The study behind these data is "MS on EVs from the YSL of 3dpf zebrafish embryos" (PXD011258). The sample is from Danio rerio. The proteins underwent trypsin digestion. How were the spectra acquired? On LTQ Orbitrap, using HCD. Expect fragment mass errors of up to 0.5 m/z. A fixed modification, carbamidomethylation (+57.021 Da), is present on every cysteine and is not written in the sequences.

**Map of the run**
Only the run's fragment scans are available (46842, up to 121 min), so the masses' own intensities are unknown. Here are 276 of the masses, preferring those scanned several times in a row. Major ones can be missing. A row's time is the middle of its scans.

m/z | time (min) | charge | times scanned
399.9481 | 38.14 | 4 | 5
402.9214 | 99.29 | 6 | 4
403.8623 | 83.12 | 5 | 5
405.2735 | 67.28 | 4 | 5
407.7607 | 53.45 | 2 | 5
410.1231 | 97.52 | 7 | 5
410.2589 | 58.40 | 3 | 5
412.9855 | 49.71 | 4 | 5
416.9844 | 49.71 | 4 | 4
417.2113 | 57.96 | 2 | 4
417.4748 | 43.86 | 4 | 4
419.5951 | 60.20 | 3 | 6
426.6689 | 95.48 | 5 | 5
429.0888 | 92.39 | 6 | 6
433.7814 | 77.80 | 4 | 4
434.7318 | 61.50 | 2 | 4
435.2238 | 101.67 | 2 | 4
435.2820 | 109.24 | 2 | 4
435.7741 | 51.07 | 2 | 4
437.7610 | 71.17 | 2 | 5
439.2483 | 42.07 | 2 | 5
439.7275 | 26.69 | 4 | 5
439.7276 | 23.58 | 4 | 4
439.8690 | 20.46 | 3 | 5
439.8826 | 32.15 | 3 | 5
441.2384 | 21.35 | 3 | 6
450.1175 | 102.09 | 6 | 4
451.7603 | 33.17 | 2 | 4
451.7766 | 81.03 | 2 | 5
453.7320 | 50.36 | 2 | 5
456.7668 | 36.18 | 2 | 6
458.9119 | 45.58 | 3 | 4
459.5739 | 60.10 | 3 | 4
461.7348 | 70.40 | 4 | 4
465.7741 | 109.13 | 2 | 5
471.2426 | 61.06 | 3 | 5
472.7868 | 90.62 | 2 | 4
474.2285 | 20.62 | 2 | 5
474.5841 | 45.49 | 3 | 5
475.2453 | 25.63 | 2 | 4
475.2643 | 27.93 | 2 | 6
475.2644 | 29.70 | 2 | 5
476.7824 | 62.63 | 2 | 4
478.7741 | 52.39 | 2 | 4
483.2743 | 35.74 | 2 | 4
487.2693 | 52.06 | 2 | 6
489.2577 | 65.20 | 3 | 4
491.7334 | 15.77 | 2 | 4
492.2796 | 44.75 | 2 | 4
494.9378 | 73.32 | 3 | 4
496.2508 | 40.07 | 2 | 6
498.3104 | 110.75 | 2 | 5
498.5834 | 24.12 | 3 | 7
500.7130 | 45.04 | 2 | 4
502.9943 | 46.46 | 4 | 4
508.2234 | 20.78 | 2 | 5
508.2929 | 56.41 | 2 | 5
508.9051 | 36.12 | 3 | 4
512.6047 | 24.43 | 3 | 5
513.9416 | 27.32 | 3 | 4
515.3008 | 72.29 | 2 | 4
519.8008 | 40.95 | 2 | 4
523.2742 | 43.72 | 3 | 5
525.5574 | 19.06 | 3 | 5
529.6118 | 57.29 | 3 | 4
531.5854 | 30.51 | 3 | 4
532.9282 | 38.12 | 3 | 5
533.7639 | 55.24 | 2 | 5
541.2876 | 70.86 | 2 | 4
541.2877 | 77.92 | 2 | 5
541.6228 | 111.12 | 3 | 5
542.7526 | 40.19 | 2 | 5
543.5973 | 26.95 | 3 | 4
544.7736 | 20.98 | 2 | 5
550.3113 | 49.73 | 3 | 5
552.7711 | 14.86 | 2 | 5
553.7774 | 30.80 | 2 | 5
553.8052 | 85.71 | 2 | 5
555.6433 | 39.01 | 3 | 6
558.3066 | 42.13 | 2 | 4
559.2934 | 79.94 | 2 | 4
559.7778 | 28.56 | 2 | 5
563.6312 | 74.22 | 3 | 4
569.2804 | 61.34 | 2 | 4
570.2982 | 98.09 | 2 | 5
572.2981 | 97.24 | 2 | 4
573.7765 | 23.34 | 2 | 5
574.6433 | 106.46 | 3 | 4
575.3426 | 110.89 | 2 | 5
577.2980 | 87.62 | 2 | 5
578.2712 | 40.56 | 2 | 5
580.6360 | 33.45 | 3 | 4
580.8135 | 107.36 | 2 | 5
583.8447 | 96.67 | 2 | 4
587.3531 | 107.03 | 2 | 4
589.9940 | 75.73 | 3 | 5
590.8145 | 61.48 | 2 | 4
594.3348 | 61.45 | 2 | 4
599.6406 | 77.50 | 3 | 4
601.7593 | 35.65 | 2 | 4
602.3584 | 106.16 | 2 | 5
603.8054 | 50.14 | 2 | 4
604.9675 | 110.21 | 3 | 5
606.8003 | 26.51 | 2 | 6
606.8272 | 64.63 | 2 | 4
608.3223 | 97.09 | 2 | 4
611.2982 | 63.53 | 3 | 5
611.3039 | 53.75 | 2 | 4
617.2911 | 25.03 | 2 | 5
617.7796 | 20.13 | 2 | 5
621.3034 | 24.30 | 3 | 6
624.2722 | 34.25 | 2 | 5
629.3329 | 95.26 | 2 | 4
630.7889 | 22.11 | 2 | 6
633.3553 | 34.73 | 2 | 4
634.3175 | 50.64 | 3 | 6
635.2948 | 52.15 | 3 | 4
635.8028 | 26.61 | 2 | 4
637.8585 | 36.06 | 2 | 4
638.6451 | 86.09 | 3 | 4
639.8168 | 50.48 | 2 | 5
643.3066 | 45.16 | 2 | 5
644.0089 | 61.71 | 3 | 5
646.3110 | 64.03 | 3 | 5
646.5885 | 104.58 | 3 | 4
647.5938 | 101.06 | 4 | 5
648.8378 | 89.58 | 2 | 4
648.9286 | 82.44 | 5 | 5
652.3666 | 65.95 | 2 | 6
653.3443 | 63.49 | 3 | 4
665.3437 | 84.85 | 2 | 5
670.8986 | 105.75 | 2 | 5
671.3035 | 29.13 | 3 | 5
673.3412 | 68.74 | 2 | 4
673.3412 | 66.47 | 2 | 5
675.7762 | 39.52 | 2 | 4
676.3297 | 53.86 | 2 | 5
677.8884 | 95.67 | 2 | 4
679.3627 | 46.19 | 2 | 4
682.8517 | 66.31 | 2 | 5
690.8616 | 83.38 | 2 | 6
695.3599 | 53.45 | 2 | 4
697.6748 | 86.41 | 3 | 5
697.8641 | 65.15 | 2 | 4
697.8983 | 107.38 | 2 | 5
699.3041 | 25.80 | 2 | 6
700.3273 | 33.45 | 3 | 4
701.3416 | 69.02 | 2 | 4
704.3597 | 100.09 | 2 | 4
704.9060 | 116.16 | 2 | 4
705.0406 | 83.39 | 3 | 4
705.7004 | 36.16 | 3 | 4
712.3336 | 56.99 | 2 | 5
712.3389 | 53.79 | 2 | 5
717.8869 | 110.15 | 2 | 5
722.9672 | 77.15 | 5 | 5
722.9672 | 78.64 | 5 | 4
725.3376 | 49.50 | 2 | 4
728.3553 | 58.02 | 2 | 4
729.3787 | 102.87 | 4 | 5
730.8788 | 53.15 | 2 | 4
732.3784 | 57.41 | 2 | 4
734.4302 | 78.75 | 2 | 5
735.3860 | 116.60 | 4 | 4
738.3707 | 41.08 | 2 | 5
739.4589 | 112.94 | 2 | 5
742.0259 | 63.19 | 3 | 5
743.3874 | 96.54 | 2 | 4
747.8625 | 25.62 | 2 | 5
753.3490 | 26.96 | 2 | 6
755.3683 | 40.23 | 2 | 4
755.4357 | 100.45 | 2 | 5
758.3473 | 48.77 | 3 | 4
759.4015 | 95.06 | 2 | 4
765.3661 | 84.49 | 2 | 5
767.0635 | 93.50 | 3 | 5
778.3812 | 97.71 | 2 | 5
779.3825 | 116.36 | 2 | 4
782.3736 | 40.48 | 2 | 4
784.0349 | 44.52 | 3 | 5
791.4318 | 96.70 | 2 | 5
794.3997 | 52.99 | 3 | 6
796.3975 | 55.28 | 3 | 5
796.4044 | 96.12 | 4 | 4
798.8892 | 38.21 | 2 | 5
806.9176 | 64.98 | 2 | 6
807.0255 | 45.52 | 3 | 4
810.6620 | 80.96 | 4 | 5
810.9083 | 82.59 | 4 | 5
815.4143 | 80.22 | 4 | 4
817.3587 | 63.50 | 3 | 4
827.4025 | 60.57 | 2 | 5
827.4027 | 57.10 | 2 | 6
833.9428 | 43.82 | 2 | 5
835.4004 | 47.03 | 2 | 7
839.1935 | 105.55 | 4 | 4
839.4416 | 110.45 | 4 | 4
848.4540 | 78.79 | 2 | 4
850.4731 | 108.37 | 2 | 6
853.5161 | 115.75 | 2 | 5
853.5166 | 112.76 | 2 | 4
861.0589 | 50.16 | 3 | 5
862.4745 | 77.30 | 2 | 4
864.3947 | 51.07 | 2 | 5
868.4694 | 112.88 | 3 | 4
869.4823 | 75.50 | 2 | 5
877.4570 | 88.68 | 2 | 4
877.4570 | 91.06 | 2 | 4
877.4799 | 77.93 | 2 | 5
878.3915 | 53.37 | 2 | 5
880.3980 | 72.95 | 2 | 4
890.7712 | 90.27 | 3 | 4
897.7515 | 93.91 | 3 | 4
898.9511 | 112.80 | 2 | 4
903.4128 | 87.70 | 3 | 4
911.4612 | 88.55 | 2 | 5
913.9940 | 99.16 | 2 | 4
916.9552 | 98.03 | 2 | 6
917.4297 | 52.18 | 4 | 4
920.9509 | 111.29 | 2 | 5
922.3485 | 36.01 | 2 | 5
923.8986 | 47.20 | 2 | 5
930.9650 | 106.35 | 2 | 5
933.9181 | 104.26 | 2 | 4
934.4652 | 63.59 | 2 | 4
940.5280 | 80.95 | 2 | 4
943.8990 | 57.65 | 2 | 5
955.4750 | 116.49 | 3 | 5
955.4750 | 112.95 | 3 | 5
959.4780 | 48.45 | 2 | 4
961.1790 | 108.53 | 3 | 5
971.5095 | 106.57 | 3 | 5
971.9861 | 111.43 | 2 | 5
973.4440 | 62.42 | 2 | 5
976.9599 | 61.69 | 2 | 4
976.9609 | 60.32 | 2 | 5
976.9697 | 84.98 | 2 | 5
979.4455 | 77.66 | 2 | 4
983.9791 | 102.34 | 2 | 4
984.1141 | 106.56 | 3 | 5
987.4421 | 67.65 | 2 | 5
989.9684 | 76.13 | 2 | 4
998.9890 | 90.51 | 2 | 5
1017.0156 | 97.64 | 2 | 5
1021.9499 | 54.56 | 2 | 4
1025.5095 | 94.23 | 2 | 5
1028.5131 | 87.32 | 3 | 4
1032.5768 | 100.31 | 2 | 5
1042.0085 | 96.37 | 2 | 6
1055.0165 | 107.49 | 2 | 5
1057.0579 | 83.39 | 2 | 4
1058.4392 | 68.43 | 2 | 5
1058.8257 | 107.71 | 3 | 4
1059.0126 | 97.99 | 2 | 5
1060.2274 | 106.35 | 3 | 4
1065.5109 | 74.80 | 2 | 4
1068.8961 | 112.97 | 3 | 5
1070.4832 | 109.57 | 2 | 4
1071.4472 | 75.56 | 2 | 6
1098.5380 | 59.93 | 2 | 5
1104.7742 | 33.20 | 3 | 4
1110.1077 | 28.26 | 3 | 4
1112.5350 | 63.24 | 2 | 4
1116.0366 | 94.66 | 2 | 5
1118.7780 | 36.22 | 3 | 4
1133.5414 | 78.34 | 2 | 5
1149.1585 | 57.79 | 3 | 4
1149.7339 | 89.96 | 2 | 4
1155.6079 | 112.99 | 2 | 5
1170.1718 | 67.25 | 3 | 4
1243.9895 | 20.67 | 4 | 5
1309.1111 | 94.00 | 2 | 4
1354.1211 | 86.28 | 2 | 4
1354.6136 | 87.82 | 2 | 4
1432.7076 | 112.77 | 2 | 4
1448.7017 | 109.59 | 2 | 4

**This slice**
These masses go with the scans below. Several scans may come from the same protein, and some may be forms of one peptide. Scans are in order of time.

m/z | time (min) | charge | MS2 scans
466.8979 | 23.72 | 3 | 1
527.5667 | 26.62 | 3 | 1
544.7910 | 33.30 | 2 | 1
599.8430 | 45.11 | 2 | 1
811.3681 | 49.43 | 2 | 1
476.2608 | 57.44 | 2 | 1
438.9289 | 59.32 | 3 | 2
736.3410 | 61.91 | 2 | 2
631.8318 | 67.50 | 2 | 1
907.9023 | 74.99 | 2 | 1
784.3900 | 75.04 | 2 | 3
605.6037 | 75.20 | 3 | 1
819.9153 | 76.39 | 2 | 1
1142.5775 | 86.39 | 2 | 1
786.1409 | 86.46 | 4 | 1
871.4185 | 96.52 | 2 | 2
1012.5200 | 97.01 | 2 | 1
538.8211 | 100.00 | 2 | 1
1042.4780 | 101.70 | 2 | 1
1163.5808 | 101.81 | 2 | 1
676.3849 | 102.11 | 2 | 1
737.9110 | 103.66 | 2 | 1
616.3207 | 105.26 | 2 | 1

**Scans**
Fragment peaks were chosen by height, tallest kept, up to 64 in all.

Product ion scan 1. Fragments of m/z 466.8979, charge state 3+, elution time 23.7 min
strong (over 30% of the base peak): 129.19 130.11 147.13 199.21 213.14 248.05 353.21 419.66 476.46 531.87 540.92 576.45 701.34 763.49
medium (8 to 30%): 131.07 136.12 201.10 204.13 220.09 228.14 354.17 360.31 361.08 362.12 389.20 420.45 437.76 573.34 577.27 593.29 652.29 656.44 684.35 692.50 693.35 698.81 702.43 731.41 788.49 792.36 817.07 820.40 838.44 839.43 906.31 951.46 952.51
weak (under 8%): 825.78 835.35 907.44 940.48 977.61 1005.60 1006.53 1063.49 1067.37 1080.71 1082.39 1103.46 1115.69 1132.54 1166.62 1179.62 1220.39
Match: SCAELHQNVNVK, very high
Identified fragments: y1-18 at 129.19, y1 at 147.13, a2 at 220.09, y2-18 at 228.14, b2 at 248.05, y3 at 360.31, y9^3+ at 361.08, y7^2+ at 419.66, y8^2+ at 476.46, y9^2+ at 540.92, y5 at 573.34, y10^2+ at 576.45, y11^2+ at 656.44, y6-17 at 684.35, y6 at 701.34, y6 iso1 at 702.43, y7 at 838.44, y7 iso1 at 839.43, b8 at 940.48, y8 at 951.46, y9-17 at 1063.49, y9 at 1080.71

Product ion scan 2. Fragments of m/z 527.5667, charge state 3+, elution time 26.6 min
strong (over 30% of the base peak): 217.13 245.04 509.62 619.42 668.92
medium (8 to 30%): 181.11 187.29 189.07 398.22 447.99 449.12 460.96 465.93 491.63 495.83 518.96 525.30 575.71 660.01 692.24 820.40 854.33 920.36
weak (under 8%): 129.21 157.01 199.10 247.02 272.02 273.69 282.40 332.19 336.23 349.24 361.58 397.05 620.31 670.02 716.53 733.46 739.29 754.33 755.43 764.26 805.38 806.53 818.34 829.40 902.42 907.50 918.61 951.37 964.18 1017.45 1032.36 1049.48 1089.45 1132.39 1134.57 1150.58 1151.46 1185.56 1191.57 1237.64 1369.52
Match: DEVSTEDLDKNCR, very high
Identified fragments: y1-18 at 157.01, a2 at 217.13, b2 at 245.04, y7^2+ at 460.96, y8^2+ at 525.30, y9^2+ at 575.71, y10^2+ at 619.42, y11-18^2+ at 660.01, y11^2+ at 668.92, y5 at 692.24, y12^2+ at 733.46, y6 at 805.38, y7-18 at 902.42, y7 at 920.36, y8-17 at 1032.36, y8 at 1049.48, b10 at 1132.39, y9 at 1150.58, y10 at 1237.64

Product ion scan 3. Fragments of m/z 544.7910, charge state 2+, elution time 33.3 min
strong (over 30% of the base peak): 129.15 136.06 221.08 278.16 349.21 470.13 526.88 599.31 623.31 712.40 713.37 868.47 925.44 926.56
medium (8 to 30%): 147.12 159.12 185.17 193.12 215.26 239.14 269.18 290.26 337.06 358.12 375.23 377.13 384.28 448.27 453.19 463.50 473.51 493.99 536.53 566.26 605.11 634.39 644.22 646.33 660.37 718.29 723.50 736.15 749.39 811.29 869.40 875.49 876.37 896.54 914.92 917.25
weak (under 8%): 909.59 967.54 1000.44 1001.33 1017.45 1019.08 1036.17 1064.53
Match: YGGVIESHVK, very high
Identified fragments: y1-18 at 129.15, y1 at 147.12, a2 at 193.12, b2 at 221.08, b3 at 278.16, a4 at 349.21, b4 at 377.13, y4-17 at 453.19, y9^2+ at 463.50, y4 at 470.13, y5 at 599.31, y6 at 712.40, y6 iso1 at 713.37, y8 at 868.47, y8 iso1 at 869.40, y9 at 925.44, y9 iso1 at 926.56

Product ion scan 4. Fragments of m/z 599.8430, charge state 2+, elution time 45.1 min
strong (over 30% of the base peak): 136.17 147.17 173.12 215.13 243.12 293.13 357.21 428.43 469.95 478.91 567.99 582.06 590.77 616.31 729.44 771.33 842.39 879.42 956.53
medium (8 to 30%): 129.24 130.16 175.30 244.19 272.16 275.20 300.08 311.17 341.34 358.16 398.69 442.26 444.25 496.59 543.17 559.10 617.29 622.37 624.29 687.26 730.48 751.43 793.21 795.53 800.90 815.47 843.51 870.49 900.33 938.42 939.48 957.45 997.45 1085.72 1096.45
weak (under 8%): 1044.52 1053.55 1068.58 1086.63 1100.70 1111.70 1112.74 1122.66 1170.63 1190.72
Match: IENILSEKPR, very high
Identified fragments: a2 at 215.13, b2 at 243.12, y2 at 272.16, b3 at 357.21, b3 iso1 at 358.16, a4 at 442.26, y8^2+ at 478.91, precursor-18^2+ at 590.77, y5 at 616.31, y5 iso1 at 617.29, y6 at 729.44, y6 iso1 at 730.48, y7 at 842.39, y7 iso1 at 843.51, y8 at 956.53, y8 iso1 at 957.45, y9-17 at 1068.58, y9 at 1085.72, y9 iso1 at 1086.63

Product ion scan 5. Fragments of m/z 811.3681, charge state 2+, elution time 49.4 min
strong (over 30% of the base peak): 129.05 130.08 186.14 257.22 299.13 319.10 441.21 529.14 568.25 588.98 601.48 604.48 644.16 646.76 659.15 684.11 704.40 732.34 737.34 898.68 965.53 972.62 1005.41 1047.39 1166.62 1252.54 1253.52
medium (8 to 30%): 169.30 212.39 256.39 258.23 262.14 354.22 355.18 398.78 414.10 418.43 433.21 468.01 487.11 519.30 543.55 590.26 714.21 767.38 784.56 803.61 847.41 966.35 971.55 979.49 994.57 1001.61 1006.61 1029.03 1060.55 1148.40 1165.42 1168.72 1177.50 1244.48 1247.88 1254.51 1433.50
Match: ANALSCGECIQVGDK, very high
Identified fragments: y1-18 at 129.05, b2 at 186.14, b3 at 257.22, y2 at 262.14, y3 at 319.10, y4 at 418.43, y6 at 659.15, y9 at 1005.41, y10-17 at 1148.40, y10 at 1165.42, y11 at 1252.54, y11 iso1 at 1253.52

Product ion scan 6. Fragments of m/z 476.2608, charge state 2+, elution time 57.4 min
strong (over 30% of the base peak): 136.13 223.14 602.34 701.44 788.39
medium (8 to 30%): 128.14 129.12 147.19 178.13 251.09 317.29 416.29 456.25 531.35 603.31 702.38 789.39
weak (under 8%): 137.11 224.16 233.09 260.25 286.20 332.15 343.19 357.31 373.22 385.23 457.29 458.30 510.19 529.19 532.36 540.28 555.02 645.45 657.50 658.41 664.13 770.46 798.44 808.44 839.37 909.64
Match: YSVADVGLK, very high
Identified fragments: y1-18 at 129.12, y1 at 147.19, a2 at 223.14, b2-18 at 233.09, b2 at 251.09, y2 at 260.25, y3 at 317.29, b3-18 at 332.15, y4 at 416.29, y5 at 531.35, y5 iso1 at 532.36, y6 at 602.34, y6 iso1 at 603.31, y7 at 701.44, y7 iso1 at 702.38, y8-18 at 770.46, y8 at 788.39, y8 iso1 at 789.39

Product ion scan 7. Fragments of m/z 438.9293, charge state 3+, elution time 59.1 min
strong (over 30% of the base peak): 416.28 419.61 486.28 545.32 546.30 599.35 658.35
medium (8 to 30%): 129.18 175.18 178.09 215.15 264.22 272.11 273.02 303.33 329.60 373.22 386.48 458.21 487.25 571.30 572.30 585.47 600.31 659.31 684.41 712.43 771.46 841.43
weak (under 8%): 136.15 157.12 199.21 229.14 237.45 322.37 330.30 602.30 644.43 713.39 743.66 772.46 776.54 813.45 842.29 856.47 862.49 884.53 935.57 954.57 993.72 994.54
Match: TGLNSALLLQ[+0.9840]KR, high
Identified fragments: y1-18 at 157.12, y1 at 175.18, b3 at 272.11, b6^2+ or y4^2+ at 273.02, y2 at 303.33, b7^2+ or y5^2+ at 329.60, y6^2+ or y10^3+ at 386.48, y4 at 545.32, y4 iso1 at 546.30, b11^2+ at 571.30, y5 at 658.35, y5 iso1 at 659.31, y6 at 771.46, y6 iso1 at 772.46

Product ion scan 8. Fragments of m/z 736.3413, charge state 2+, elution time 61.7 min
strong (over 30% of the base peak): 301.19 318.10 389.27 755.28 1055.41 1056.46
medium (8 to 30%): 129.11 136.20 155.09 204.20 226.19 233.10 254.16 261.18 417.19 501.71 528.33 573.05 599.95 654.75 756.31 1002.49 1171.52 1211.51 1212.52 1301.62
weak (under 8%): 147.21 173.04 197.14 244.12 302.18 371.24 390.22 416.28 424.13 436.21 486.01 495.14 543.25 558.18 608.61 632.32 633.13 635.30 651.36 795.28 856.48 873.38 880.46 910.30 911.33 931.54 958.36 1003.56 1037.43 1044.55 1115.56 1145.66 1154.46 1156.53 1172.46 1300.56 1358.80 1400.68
Match: YPGVPYYSEDPGK, very high
Identified fragments: y1-18 at 129.11, y1 at 147.21, y2 at 204.20, a2 at 233.10, b2-17 at 244.12, b2 at 261.18, y3 at 301.19, b3 at 318.10, y7-18^2+ or a4 at 389.27, y4 at 416.28, b4 at 417.19, y9^2+ at 528.33, y6 at 632.32, y12^2+ at 654.75, y7 at 795.28, y8 at 958.36, y9-18 at 1037.43, y9 at 1055.41, b10 at 1171.52, b10 iso1 at 1172.46, y11 at 1211.51, y11 iso1 at 1212.52

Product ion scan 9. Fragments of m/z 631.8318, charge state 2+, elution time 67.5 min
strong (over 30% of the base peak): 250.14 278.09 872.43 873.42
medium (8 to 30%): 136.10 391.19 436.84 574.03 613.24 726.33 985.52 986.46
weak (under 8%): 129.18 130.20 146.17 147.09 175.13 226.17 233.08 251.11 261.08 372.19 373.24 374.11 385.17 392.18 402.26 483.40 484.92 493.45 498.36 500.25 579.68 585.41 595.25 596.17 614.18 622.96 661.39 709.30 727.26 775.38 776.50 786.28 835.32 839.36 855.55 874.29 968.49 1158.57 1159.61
Match: NYLPNCQLIK, very high
Identified fragments: Imm-Y at 136.10, y1 at 147.09, a2 at 250.14, b2-17 at 261.08, b2 at 278.09, b3 at 391.19, b3 iso1 at 392.18, y7^2+ at 436.84, y8^2+ at 493.45, precursor-18^2+ at 622.96, y5 at 661.39, y6 at 775.38, y6 iso1 at 776.50, y7 at 872.43, y7 iso1 at 873.42, y8-17 at 968.49, y8 at 985.52

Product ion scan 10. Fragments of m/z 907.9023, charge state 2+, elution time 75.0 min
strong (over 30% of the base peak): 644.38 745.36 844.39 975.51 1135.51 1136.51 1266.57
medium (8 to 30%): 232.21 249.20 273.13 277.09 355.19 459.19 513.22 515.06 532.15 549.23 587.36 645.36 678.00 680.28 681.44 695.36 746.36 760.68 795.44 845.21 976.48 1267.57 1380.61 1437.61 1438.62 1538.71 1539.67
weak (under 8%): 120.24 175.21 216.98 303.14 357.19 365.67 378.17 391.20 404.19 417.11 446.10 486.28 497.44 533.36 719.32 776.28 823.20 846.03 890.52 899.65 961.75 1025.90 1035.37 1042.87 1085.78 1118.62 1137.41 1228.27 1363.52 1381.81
Match: FETGNMCMVTGGANLGR, very high
Identified fragments: y1 at 175.21, y2 at 232.21, a2 at 249.20, b2 at 277.09, b3 at 378.17, b4-18 at 417.11, y4 at 459.19, y5-17 at 513.22, b5-17 at 532.15, b5 at 549.23, y6 at 587.36, y7 at 644.38, y7 iso1 at 645.36, b6 at 680.28, y14^2+ at 719.32, y8 at 745.36, y8 iso1 at 746.36, b7-17 at 823.20, y9 at 844.39, y9 iso1 at 845.21, y10 at 975.51, y10 iso1 at 976.48, y11-17 at 1118.62, y11 at 1135.51, y11 iso1 at 1136.51, y12 at 1266.57, y12 iso1 at 1267.57, y13-17 at 1363.52, y13 at 1380.61, y13 iso1 at 1381.81, y14 at 1437.61, y14 iso1 at 1438.62, y15 at 1538.71, y15 iso1 at 1539.67

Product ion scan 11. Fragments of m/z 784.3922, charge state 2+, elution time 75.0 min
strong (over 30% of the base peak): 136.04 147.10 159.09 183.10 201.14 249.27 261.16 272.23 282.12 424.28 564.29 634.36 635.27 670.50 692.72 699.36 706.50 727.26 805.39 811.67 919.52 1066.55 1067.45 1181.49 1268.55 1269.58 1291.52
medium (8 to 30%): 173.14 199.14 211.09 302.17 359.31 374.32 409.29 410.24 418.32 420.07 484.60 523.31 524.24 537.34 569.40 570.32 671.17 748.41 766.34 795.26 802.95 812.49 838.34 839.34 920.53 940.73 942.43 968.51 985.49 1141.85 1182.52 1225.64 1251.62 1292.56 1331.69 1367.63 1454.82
Match: ISVSDFNGNPIYNK, very high
Identified fragments: Imm-Y at 136.04, y1 at 147.10, a2 at 173.14, b2-18 at 183.10, b2 at 201.14, y2 at 261.16, a3 at 272.23, b3-18 at 282.12, a4 at 359.31, y3 at 424.28, y4 at 537.34, y5 at 634.36, y5 iso1 at 635.27, y6 at 748.41, y7 at 805.39, y8 at 919.52, y9 at 1066.55, y9 iso1 at 1067.45, y10 at 1181.49, y10 iso1 at 1182.52, y11-17 at 1251.62, y11 at 1268.55, y11 iso1 at 1269.58, y12 at 1367.63, y13 at 1454.82

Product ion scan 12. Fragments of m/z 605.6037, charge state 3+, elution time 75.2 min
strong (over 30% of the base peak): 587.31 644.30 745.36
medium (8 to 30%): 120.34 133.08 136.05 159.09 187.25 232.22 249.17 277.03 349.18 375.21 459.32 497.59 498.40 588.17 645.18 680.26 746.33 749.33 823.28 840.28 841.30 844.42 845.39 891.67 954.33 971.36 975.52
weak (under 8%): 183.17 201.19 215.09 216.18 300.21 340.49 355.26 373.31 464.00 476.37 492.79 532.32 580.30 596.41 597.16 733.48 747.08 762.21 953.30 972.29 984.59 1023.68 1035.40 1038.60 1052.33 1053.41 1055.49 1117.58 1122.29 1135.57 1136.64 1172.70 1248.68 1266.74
The same neutral mass as scan 10, at another charge and at about the same time. Shared peaks include scan 10's y2, y4, y6, y7, y8, y9, y10 and y11.
Match: FETGNMCMVTGGANLGR, very high
Identified fragments: y2-17 at 215.09, y2 at 232.22, a2 at 249.17, b2 at 277.03, y8^2+ at 373.31, y4 at 459.32, y6 at 587.31, y6 iso1 at 588.17, y7 at 644.30, y7 iso1 at 645.18, b6 at 680.26, y8 at 745.36, y8 iso1 at 746.33, b7-17 at 823.28, b7 at 840.28, b7 iso1 at 841.30, y9 at 844.42, y9 iso1 at 845.39, b8-18 at 953.30, b8-17 at 954.33, b8 at 971.36, b8 iso1 at 972.29, y10 at 975.52, b9-18 at 1052.33, b9-17 at 1053.41, y11-18 at 1117.58, y11 at 1135.57, y11 iso1 at 1136.64

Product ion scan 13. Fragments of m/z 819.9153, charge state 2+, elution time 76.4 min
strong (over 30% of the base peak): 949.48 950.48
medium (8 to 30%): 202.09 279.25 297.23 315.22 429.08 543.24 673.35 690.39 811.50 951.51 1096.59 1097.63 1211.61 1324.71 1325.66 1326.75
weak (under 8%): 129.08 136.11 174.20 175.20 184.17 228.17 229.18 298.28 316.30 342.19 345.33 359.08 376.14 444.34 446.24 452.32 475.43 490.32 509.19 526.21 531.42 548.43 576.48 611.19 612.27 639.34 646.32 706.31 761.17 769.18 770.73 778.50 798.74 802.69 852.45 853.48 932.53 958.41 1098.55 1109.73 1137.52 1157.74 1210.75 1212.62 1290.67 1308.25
Match: NSLNNFPGTYSVVAR, very high
Identified fragments: Imm-Y at 136.11, a2 at 174.20, y1 at 175.20, b2-18 at 184.17, b2 at 202.09, y2-18 at 228.17, b3-18 at 297.23, b3 at 315.22, y3 at 345.33, b4 at 429.08, y4 at 444.34, y9^2+ at 475.43, b5-17 at 526.21, y5 at 531.42, b5 at 543.24, b6-17 at 673.35, b6 at 690.39, y7-17 at 778.50, y8 at 852.45, y8 iso1 at 853.48, y9-17 at 932.53, y9 at 949.48, y10 at 1096.59, y11 at 1210.75, y12 at 1324.71

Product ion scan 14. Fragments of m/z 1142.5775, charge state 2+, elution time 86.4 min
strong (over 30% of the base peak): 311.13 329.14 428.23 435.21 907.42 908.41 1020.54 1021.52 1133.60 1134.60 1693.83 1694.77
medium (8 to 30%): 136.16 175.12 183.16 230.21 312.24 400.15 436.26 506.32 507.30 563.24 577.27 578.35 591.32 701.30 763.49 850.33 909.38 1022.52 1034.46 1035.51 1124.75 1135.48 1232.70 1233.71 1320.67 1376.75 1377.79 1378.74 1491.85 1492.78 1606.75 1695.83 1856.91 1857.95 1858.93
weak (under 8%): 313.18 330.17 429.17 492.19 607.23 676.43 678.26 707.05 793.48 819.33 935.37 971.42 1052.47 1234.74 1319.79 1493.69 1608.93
Match: VTQVYSDDGSVIIGSSVAAPYR, very high
Identified fragments: Imm-Y at 136.16, y1 at 175.12, b2-18 at 183.16, b3-18 at 311.13, b3 at 329.14, a4 at 400.15, b4 at 428.23, b4 iso1 at 429.17, y3 at 435.21, y3 iso1 at 436.26, y4 at 506.32, y4 iso1 at 507.30, a5 at 563.24, y5 at 577.27, y5 iso1 at 578.35, b5 at 591.32, y6 at 676.43, b6 at 678.26, y7 at 763.49, b7 at 793.48, y8 at 850.33, y9 at 907.42, y10 at 1020.54, b10-18 at 1034.46, b10-18 iso1 at 1035.51, b10 at 1052.47, y12 at 1232.70, y12 iso1 at 1233.71, y13 at 1319.79, y14 at 1376.75, y14 iso1 at 1377.79, y15 at 1491.85, y16 at 1606.75, b16 at 1608.93, y17 at 1693.83, y17 iso1 at 1694.77, y18 at 1856.91, y18 iso1 at 1857.95

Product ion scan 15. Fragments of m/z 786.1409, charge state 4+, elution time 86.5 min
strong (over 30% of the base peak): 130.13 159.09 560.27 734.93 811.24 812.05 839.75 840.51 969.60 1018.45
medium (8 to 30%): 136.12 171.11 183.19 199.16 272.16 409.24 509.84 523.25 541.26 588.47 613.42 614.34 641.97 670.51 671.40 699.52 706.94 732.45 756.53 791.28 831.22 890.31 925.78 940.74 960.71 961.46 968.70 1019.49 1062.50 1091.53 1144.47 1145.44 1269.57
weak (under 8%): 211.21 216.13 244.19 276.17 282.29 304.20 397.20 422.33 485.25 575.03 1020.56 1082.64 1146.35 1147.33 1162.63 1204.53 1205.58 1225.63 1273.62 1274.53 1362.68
Match: no reliable match

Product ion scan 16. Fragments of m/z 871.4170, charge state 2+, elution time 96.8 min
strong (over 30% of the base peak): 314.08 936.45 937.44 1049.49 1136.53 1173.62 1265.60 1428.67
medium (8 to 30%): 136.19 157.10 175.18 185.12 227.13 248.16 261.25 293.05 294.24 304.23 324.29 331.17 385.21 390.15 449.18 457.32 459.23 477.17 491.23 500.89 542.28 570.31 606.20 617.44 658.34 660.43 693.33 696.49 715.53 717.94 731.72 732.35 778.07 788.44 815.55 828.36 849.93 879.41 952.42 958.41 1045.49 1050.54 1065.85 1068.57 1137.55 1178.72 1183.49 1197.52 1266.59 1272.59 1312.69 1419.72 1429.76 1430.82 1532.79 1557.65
Match: SPEYESLGFDLTVER, very high
Identified fragments: a2 or y1-18 at 157.10, y1 at 175.18, b2 at 185.12, y2 at 304.23, b3 at 314.08, y3-18 at 385.21, a4 at 449.18, b4-18 at 459.23, b4 at 477.17, b5 at 606.20, y5 at 617.44, b6 at 693.33, y6 at 732.35, y7 at 879.41, y8 at 936.45, y8 iso1 at 937.44, y9 at 1049.49, y9 iso1 at 1050.54, y10 at 1136.53, y10 iso1 at 1137.55, y11 at 1265.60, y11 iso1 at 1266.59, y12 at 1428.67, y12 iso1 at 1429.76, y13 at 1557.65

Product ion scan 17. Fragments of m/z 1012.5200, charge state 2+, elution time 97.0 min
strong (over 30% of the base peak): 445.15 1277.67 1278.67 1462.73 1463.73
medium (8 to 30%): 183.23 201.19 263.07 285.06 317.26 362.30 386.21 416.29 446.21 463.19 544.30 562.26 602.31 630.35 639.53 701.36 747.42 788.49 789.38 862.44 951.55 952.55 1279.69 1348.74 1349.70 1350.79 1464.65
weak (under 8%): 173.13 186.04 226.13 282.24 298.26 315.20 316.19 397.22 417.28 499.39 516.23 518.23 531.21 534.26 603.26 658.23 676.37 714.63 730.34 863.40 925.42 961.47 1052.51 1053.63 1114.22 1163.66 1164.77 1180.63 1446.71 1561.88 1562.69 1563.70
Relative to scan 6, this peptide measures about 1072.52 Da heavier. Shared peaks include that scan's y3, y4, y5, y6, y7 and y8.
Match: FDVTVNAPQTYSVADVGLK, very high
Identified fragments: b2 at 263.07, y3 at 317.26, b3 at 362.30, y4 at 416.29, b4-18 at 445.15, b4-18 iso1 at 446.21, b4 at 463.19, y5 at 531.21, a5 at 534.26, b5-18 at 544.30, b5 at 562.26, y6 at 602.31, y6 iso1 at 603.26, y12-18^2+ at 630.35, y12^2+ at 639.53, b6-18 at 658.23, b6 at 676.37, y7 at 701.36, b7-17 at 730.34, b7 at 747.42, y8 at 788.49, y9 at 951.55, y9 iso1 at 952.55, y10 at 1052.51, y10 iso1 at 1053.63, y11-17 at 1163.66, y11-17 iso1 at 1164.77, y11 at 1180.63, y12 at 1277.67, y13 at 1348.74, y13 iso1 at 1349.70, y14 at 1462.73, y15 at 1561.88

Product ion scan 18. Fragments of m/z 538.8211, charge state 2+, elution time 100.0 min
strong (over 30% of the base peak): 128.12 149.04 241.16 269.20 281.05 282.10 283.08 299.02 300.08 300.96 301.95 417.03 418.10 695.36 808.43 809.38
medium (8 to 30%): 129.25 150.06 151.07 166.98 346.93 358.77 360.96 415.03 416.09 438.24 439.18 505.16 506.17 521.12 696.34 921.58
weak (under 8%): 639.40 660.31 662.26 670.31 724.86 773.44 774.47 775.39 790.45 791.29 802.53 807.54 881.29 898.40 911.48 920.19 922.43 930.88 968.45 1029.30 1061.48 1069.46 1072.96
Match: [+42.0106]-LLIGTVYQK, moderate
Identified fragments: a1 at 128.12, a2 at 241.16, b2 at 269.20, y3 at 438.24, b6 at 639.40, y6 at 695.36, y6 iso1 at 696.34, a7 at 774.47, y7-18 at 790.45, b7 at 802.53, y7 at 808.43, y7 iso1 at 809.38, y8 at 921.58, y8 iso1 at 922.43

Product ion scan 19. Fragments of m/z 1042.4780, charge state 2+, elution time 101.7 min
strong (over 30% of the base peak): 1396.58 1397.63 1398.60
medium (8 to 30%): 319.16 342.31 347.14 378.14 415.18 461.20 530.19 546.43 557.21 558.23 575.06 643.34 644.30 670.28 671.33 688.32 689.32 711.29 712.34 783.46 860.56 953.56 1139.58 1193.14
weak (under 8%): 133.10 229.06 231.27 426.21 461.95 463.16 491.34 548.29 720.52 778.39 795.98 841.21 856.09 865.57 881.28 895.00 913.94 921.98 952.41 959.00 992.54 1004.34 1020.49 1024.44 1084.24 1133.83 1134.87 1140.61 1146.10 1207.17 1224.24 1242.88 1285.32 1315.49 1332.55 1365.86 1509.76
Match: CWNNLPCSVELGYICAK, very high
Identified fragments: a1 at 133.10, a2 at 319.16, b2 at 347.14, y3 at 378.14, b3 at 461.20, y4 at 491.34, b4-18 at 557.21, b4 at 575.06, b5-18 at 670.28, b5-17 at 671.33, b5 at 688.32, y6 at 711.29, y6 iso1 at 712.34, y15-18^2+ at 860.56, y8 at 953.56, a8 at 1004.34, y10 at 1139.58, y10 iso1 at 1140.61, y12 at 1396.58, y13 at 1509.76

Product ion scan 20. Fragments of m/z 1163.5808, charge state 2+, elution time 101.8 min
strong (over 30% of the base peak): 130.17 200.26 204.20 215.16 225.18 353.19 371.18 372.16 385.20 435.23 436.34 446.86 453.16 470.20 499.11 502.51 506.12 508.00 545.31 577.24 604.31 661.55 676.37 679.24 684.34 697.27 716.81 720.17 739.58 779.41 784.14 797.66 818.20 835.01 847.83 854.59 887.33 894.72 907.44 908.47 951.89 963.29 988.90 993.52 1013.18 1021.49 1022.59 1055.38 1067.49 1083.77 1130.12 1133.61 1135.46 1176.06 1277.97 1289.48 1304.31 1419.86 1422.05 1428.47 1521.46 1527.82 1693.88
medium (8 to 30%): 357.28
Relative to scan 14, the neutral mass is about 42.01 Da heavier. Shared peaks include scan 14's y3, y4, y5, y6, y9 and y17. Moved by the same mass: scan 14's b3 to 371.18, b4 to 470.20.
Match: [+42.0106]-VTQVYSDDGSVIIGSSVAAPYR, high
Identified fragments: a2 at 215.16, b3-18 at 353.19, b3 at 371.18, y3 at 435.23, y3 iso1 at 436.34, b4 at 470.20, y4 at 506.12, y5 at 577.24, y6 at 676.37, y9 at 907.44, y11 at 1133.61, y17 at 1693.88

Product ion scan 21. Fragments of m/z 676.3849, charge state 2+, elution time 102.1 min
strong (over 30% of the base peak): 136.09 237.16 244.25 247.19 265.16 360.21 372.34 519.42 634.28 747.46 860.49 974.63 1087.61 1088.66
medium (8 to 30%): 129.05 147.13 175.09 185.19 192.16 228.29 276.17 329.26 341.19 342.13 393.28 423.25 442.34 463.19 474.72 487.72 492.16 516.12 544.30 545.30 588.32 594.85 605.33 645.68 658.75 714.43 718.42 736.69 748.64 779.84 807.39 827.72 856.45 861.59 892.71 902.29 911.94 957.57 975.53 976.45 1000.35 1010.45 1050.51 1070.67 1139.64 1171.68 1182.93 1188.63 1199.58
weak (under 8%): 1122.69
Match: YTLNLLDFKPK, very high
Identified fragments: y1-18 at 129.05, y1 at 147.13, a2 at 237.16, y2 at 244.25, b2-18 at 247.19, b2 at 265.16, b3-18 at 360.21, y3 at 372.34, b4 at 492.16, y4 at 519.42, b5-17 at 588.32, b5 at 605.33, y5 at 634.28, b6 at 718.42, y6 at 747.46, y6 iso1 at 748.64, y7 at 860.49, y7 iso1 at 861.59, y8-17 at 957.57, y8 at 974.63, y8 iso1 at 975.53, y9-17 at 1070.67, y9 at 1087.61, y9 iso1 at 1088.66, y10-17 at 1171.68, b10-17 or y10 at 1188.63

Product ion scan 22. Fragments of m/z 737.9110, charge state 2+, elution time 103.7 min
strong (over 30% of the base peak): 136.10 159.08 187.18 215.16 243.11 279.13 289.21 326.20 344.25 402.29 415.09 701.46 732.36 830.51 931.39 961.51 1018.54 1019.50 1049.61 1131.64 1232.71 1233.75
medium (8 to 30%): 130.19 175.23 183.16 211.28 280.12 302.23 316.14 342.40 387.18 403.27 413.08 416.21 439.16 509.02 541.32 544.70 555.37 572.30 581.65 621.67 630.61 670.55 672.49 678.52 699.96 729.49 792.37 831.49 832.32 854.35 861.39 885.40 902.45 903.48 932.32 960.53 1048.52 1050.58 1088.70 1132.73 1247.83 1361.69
Match: IETLSTEWLIAAK, very high
Identified fragments: y1-17 at 130.19, Imm-W at 159.08, a2 at 215.16, b2 at 243.11, y3 at 289.21, a3 at 316.14, b3-18 at 326.20, b3 at 344.25, y4 at 402.29, y12-18^2+ at 672.49, y6 at 701.46, y7 at 830.51, y8 at 931.39, y8 iso1 at 932.32, b8 at 960.53, y9 at 1018.54, y9 iso1 at 1019.50, y10 at 1131.64, y10 iso1 at 1132.73, y11 at 1232.71, y11 iso1 at 1233.75, y12 at 1361.69

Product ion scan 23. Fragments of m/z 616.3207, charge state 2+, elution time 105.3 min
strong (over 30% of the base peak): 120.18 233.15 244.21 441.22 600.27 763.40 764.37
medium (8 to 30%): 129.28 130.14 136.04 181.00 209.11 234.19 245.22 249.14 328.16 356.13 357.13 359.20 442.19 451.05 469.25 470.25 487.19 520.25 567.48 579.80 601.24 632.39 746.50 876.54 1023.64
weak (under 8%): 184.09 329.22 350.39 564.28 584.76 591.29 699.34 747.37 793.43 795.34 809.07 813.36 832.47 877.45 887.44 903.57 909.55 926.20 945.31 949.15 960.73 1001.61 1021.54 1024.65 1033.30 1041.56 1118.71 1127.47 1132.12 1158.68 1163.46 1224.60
Match: [-17.0265]-QPFIYIQDPK, very high
Identified fragments: Imm-F at 120.18, Imm-Y at 136.04, a2 at 181.00, b2 at 209.11, y2 at 244.21, a3 at 328.16, b3 at 356.13, y3 at 359.20, a4 at 441.22, b4 at 469.25, y4 at 487.19, y5 at 600.27, y5 iso1 at 601.24, b5 at 632.39, y6 at 763.40, y6 iso1 at 764.37, y7 at 876.54, y7 iso1 at 877.45, y8 at 1023.64, y8 iso1 at 1024.65

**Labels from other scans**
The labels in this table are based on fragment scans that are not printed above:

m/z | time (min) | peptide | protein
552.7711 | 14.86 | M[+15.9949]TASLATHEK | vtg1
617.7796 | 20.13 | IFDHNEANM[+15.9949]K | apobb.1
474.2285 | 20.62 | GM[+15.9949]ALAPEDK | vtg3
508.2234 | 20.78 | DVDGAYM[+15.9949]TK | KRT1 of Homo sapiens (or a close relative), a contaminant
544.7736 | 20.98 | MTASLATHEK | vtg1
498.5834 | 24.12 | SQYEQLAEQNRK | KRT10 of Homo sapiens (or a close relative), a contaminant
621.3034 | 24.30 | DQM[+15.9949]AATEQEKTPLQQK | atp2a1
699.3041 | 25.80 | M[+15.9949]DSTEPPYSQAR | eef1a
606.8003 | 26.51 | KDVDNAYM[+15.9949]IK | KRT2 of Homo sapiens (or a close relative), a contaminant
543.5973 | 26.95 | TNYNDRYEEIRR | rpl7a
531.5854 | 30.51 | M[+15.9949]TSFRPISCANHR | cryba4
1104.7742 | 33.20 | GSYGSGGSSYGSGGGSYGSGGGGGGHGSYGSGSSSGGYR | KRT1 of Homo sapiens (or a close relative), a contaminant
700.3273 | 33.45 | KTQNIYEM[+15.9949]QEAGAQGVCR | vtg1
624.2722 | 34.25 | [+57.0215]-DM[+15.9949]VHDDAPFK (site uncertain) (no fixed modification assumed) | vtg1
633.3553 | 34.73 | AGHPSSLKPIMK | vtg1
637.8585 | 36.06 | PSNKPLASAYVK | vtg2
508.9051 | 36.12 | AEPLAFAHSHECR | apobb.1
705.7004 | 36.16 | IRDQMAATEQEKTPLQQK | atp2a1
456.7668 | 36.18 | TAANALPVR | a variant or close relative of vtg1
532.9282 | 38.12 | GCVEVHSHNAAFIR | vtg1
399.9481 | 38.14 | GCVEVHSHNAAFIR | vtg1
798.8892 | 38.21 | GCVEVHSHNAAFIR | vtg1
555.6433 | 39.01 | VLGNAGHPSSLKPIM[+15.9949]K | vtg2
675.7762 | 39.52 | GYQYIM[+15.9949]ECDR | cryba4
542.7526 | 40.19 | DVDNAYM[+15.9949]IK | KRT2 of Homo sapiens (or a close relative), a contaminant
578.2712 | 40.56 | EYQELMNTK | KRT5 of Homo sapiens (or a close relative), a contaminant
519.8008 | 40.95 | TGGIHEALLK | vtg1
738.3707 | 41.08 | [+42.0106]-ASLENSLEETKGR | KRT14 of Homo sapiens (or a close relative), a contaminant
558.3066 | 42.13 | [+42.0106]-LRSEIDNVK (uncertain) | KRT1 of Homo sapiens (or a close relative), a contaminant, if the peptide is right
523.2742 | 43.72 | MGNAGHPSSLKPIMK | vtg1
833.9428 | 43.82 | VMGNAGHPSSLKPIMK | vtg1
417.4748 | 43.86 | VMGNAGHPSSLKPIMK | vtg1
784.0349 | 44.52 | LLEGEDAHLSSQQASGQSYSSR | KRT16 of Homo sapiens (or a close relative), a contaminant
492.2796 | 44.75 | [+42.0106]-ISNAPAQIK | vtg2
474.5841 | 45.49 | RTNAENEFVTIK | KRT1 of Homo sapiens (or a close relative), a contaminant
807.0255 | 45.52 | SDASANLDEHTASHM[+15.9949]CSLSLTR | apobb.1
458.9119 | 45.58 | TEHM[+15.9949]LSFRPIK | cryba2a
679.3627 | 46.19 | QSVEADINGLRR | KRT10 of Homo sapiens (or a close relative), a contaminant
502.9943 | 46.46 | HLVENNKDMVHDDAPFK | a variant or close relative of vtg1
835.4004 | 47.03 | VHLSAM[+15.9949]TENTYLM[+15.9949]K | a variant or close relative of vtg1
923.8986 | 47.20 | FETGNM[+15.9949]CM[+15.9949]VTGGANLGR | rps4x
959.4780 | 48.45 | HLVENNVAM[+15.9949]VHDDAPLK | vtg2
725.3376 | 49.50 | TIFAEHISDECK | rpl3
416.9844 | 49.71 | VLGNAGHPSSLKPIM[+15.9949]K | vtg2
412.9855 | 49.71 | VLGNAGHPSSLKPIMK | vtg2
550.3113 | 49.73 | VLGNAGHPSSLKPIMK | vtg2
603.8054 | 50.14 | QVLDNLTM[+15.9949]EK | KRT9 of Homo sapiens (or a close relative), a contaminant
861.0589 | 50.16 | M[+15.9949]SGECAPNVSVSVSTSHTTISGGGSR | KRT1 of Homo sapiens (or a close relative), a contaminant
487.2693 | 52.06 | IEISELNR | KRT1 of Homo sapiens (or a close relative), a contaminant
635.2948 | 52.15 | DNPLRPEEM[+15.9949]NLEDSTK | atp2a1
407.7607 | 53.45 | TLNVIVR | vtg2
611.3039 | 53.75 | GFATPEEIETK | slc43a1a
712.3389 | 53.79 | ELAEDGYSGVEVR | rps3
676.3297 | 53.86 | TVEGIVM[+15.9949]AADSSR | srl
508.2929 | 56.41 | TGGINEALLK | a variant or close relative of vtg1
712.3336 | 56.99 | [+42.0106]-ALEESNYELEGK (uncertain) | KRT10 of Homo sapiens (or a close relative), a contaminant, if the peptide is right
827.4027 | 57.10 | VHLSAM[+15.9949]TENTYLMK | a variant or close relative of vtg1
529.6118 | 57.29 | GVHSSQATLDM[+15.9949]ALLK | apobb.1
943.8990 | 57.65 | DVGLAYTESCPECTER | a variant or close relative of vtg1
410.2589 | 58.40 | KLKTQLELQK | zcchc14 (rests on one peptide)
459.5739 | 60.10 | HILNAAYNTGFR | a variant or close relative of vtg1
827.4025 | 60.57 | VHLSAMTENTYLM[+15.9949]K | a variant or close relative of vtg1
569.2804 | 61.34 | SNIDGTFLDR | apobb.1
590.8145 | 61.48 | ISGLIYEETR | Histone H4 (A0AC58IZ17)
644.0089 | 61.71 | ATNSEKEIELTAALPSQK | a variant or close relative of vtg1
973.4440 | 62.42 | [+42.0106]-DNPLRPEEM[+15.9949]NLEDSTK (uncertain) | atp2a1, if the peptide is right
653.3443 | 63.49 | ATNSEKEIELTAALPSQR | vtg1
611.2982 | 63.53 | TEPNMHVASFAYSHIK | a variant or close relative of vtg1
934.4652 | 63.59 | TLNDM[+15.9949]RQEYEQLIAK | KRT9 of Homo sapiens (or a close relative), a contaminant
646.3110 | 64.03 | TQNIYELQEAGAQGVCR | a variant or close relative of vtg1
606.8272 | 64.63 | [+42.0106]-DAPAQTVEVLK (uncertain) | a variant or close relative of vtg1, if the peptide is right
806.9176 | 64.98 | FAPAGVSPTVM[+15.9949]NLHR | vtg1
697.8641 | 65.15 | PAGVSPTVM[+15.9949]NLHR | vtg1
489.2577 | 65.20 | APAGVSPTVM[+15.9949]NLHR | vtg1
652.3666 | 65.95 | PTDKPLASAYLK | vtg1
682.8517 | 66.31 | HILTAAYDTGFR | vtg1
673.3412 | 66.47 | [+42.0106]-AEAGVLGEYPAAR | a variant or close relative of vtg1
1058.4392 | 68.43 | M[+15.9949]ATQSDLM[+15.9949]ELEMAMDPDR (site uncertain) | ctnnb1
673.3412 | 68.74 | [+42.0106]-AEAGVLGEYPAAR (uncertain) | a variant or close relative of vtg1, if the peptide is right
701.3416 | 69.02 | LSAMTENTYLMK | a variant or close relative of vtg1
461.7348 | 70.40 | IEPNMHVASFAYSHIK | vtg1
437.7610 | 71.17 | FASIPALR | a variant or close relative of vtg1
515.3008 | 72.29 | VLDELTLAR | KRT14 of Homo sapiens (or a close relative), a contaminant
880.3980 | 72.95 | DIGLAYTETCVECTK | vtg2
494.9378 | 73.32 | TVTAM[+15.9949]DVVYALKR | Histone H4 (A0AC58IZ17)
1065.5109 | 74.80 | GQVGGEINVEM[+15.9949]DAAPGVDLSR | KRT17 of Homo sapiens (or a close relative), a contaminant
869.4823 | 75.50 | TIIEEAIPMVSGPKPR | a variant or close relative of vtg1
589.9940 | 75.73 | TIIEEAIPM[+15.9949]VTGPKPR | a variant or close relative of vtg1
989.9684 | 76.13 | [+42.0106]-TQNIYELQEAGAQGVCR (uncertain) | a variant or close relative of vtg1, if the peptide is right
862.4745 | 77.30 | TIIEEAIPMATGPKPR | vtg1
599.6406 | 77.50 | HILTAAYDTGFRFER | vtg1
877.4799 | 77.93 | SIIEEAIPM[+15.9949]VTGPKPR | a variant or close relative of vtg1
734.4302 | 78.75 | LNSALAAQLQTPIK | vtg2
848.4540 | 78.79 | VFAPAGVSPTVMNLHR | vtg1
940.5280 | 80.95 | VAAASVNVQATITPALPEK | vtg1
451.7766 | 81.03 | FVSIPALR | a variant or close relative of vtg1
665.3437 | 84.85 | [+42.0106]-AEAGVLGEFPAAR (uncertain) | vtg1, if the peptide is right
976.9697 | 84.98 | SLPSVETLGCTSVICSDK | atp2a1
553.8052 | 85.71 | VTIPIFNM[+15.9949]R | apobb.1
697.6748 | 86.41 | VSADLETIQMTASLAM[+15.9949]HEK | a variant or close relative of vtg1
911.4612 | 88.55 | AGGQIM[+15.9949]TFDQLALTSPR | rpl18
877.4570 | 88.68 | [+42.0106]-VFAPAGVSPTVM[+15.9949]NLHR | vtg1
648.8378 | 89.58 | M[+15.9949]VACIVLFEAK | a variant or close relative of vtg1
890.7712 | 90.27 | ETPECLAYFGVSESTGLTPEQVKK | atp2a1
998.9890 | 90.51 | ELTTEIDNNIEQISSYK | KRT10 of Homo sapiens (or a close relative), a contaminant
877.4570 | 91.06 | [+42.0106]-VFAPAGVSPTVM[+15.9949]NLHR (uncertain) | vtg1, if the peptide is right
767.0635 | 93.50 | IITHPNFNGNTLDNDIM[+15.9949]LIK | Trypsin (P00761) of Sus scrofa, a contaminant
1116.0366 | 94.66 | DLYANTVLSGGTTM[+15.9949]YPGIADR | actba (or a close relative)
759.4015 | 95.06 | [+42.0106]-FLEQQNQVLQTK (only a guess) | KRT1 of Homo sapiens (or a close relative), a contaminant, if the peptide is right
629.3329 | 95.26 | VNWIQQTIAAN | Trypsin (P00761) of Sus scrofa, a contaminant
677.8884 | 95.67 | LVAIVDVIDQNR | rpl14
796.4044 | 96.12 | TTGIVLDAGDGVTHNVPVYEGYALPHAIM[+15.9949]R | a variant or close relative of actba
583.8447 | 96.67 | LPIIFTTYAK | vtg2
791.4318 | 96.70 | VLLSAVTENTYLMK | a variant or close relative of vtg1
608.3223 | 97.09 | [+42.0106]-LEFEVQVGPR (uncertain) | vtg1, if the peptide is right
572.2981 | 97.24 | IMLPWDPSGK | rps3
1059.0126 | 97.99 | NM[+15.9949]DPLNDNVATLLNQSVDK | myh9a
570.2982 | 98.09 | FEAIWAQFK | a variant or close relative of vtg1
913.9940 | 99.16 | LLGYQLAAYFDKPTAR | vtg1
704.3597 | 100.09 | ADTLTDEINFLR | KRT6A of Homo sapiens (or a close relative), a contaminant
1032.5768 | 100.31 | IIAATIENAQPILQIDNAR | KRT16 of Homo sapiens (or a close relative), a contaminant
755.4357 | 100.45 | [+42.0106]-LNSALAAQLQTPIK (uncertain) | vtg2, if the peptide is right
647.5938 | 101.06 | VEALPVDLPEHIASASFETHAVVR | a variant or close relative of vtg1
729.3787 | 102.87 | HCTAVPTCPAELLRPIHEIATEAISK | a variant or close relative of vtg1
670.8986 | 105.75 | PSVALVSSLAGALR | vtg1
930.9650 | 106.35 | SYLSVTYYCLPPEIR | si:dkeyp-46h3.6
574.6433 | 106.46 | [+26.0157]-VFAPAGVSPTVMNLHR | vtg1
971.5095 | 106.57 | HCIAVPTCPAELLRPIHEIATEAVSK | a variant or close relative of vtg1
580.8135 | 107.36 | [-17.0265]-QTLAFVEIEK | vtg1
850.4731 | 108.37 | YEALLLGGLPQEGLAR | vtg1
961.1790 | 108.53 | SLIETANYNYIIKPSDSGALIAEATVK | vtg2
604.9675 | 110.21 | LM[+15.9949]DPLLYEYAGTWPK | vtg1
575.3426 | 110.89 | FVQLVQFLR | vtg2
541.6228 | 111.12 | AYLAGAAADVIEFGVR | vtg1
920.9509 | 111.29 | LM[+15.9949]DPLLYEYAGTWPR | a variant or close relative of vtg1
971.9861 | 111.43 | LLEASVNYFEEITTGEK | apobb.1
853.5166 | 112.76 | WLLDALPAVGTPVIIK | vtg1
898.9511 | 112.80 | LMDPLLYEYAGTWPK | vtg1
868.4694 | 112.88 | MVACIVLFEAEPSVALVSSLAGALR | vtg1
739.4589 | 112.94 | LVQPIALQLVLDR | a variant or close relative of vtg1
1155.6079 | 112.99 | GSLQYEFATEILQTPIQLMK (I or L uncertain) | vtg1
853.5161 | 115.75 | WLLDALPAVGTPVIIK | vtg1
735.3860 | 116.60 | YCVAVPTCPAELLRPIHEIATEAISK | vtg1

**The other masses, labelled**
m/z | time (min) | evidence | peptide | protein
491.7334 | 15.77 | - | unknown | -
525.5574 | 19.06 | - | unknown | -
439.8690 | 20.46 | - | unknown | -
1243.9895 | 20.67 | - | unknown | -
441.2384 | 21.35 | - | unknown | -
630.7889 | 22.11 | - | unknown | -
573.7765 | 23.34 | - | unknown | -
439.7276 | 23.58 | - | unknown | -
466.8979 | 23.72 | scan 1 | SCAELHQNVNVK | vps35
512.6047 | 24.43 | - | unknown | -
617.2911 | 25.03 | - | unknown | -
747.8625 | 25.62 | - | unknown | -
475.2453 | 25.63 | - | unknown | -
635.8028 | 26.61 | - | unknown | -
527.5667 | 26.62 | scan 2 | DEVSTEDLDKNCR | itgb1a
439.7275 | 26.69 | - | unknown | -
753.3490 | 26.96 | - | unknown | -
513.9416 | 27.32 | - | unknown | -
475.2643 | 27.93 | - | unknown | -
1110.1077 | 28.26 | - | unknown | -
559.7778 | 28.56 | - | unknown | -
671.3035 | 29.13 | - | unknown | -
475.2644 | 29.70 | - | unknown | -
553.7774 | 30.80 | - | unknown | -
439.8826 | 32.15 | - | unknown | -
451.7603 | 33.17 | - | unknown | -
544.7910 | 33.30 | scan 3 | YGGVIESHVK | tfr1b
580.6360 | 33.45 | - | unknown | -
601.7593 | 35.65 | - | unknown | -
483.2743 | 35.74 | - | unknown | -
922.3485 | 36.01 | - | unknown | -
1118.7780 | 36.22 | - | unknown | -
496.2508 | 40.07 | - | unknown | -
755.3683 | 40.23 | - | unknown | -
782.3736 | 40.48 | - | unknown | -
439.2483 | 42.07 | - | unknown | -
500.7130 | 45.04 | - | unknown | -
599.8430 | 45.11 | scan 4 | IENILSEKPR | pon3.1
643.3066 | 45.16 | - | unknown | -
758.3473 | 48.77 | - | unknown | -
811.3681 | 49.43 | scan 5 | ANALSCGECIQVGDK | itgb1a
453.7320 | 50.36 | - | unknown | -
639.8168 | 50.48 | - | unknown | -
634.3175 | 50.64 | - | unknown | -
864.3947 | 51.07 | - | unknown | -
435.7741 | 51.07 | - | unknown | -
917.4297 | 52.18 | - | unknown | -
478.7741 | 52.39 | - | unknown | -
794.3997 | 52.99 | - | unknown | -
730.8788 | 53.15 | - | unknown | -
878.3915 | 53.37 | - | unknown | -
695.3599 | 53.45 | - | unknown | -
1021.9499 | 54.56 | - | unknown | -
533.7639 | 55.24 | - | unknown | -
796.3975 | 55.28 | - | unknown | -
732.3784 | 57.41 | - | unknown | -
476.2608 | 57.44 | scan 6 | YSVADVGLK | a2m3f
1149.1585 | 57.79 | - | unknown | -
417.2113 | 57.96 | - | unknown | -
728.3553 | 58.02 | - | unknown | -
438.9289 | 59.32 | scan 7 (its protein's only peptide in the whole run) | TGLNSALLLQ[+0.9840]KR | wdr21 (rests on one peptide)
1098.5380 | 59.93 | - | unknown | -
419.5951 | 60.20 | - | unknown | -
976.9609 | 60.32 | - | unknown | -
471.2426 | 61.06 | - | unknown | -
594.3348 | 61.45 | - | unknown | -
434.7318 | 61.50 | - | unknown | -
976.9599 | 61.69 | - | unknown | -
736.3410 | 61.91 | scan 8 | YPGVPYYSEDPGK | a variant or close relative of pon3.1
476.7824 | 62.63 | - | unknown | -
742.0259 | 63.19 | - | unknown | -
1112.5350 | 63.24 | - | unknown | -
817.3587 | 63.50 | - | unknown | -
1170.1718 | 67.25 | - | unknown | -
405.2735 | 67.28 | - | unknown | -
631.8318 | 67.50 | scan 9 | NYLPNCQLIK | pon3.1
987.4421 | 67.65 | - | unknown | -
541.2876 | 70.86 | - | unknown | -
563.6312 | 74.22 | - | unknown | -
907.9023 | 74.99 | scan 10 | FETGNMCMVTGGANLGR | rps4x
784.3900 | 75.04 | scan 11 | ISVSDFNGNPIYNK | a variant or close relative of a2m3f
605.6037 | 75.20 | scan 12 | FETGNMCMVTGGANLGR | rps4x
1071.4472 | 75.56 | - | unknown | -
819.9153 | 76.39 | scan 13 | NSLNNFPGTYSVVAR | a variant or close relative of a2m3f
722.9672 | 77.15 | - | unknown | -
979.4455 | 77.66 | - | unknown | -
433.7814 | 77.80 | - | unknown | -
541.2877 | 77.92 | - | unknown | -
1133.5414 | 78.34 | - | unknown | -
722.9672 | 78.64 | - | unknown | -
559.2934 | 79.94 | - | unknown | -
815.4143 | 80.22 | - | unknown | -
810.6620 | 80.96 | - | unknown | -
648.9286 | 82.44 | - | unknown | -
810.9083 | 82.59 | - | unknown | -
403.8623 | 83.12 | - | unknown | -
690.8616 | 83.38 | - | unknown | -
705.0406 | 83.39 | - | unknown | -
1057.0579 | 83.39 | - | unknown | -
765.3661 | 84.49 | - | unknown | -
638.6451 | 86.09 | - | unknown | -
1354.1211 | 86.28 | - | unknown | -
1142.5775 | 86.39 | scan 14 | VTQVYSDDGSVIIGSSVAAPYR | pon3.1
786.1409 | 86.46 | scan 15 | unknown | -
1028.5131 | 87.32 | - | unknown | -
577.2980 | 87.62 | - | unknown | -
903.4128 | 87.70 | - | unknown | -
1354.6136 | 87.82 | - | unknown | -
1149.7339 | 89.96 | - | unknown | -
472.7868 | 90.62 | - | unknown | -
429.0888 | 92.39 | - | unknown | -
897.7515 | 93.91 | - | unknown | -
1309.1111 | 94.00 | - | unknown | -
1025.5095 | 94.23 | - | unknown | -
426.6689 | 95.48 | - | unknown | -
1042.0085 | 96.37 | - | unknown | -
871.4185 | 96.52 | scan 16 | SPEYESLGFDLTVER | nt5c2a
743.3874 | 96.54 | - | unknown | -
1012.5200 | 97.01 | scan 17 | FDVTVNAPQTYSVADVGLK | a2m3f
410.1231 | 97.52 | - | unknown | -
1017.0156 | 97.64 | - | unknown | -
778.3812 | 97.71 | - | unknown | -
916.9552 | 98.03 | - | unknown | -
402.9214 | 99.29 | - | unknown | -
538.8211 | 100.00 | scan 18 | [+42.0106]-LLIGTVYQK (uncertain) | pon3.1, if the peptide is right
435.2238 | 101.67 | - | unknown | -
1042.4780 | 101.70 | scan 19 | CWNNLPCSVELGYICAK | si:ch211-125e6.12
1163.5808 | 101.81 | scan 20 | [+42.0106]-VTQVYSDDGSVIIGSSVAAPYR | pon3.1
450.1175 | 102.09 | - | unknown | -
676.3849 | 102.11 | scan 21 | YTLNLLDFKPK | pon3.1
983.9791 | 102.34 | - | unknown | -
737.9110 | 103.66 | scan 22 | IETLSTEWLIAAK | tfr1b
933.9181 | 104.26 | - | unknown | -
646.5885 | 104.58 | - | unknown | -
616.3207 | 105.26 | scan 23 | [-17.0265]-QPFIYIQDPK | a variant or close relative of a2m3f
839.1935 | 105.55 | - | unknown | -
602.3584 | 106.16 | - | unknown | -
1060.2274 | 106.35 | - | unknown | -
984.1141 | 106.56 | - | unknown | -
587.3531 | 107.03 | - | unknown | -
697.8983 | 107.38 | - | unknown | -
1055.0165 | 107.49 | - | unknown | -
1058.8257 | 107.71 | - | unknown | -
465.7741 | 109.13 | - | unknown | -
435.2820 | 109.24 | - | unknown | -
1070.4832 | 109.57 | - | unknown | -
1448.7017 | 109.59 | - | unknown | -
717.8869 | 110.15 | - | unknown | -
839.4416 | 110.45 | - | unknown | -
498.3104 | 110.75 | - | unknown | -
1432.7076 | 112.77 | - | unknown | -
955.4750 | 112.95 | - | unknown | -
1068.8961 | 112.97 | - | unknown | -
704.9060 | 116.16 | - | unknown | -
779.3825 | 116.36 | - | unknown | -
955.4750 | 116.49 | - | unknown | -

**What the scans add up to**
- Scans 2 and 5: 2 peptides of Integrin beta (itgb1a, A0A8M6YW86). These scans cover residues 30-44 and 505-517 of its 802 residues.
- Scans 3 and 22: 2 peptides of Transferrin receptor protein 1 (tfr1b, A0AB32TIL0). These scans cover residues 619-628 and 645-657 of its 771 residues.
- Scans 4, 8, 9, 14, 20 and 21: 5 peptides of Paraoxonase (pon3.1, E7FFZ8) or of its close relatives. Scan 18 may belong here too.
- Scans 6, 11, 13, 17 and 23: 5 peptides of Alpha-2-macroglobulin-like protein 1 (a2m3f, A0AB32TGY7) or of its close relatives.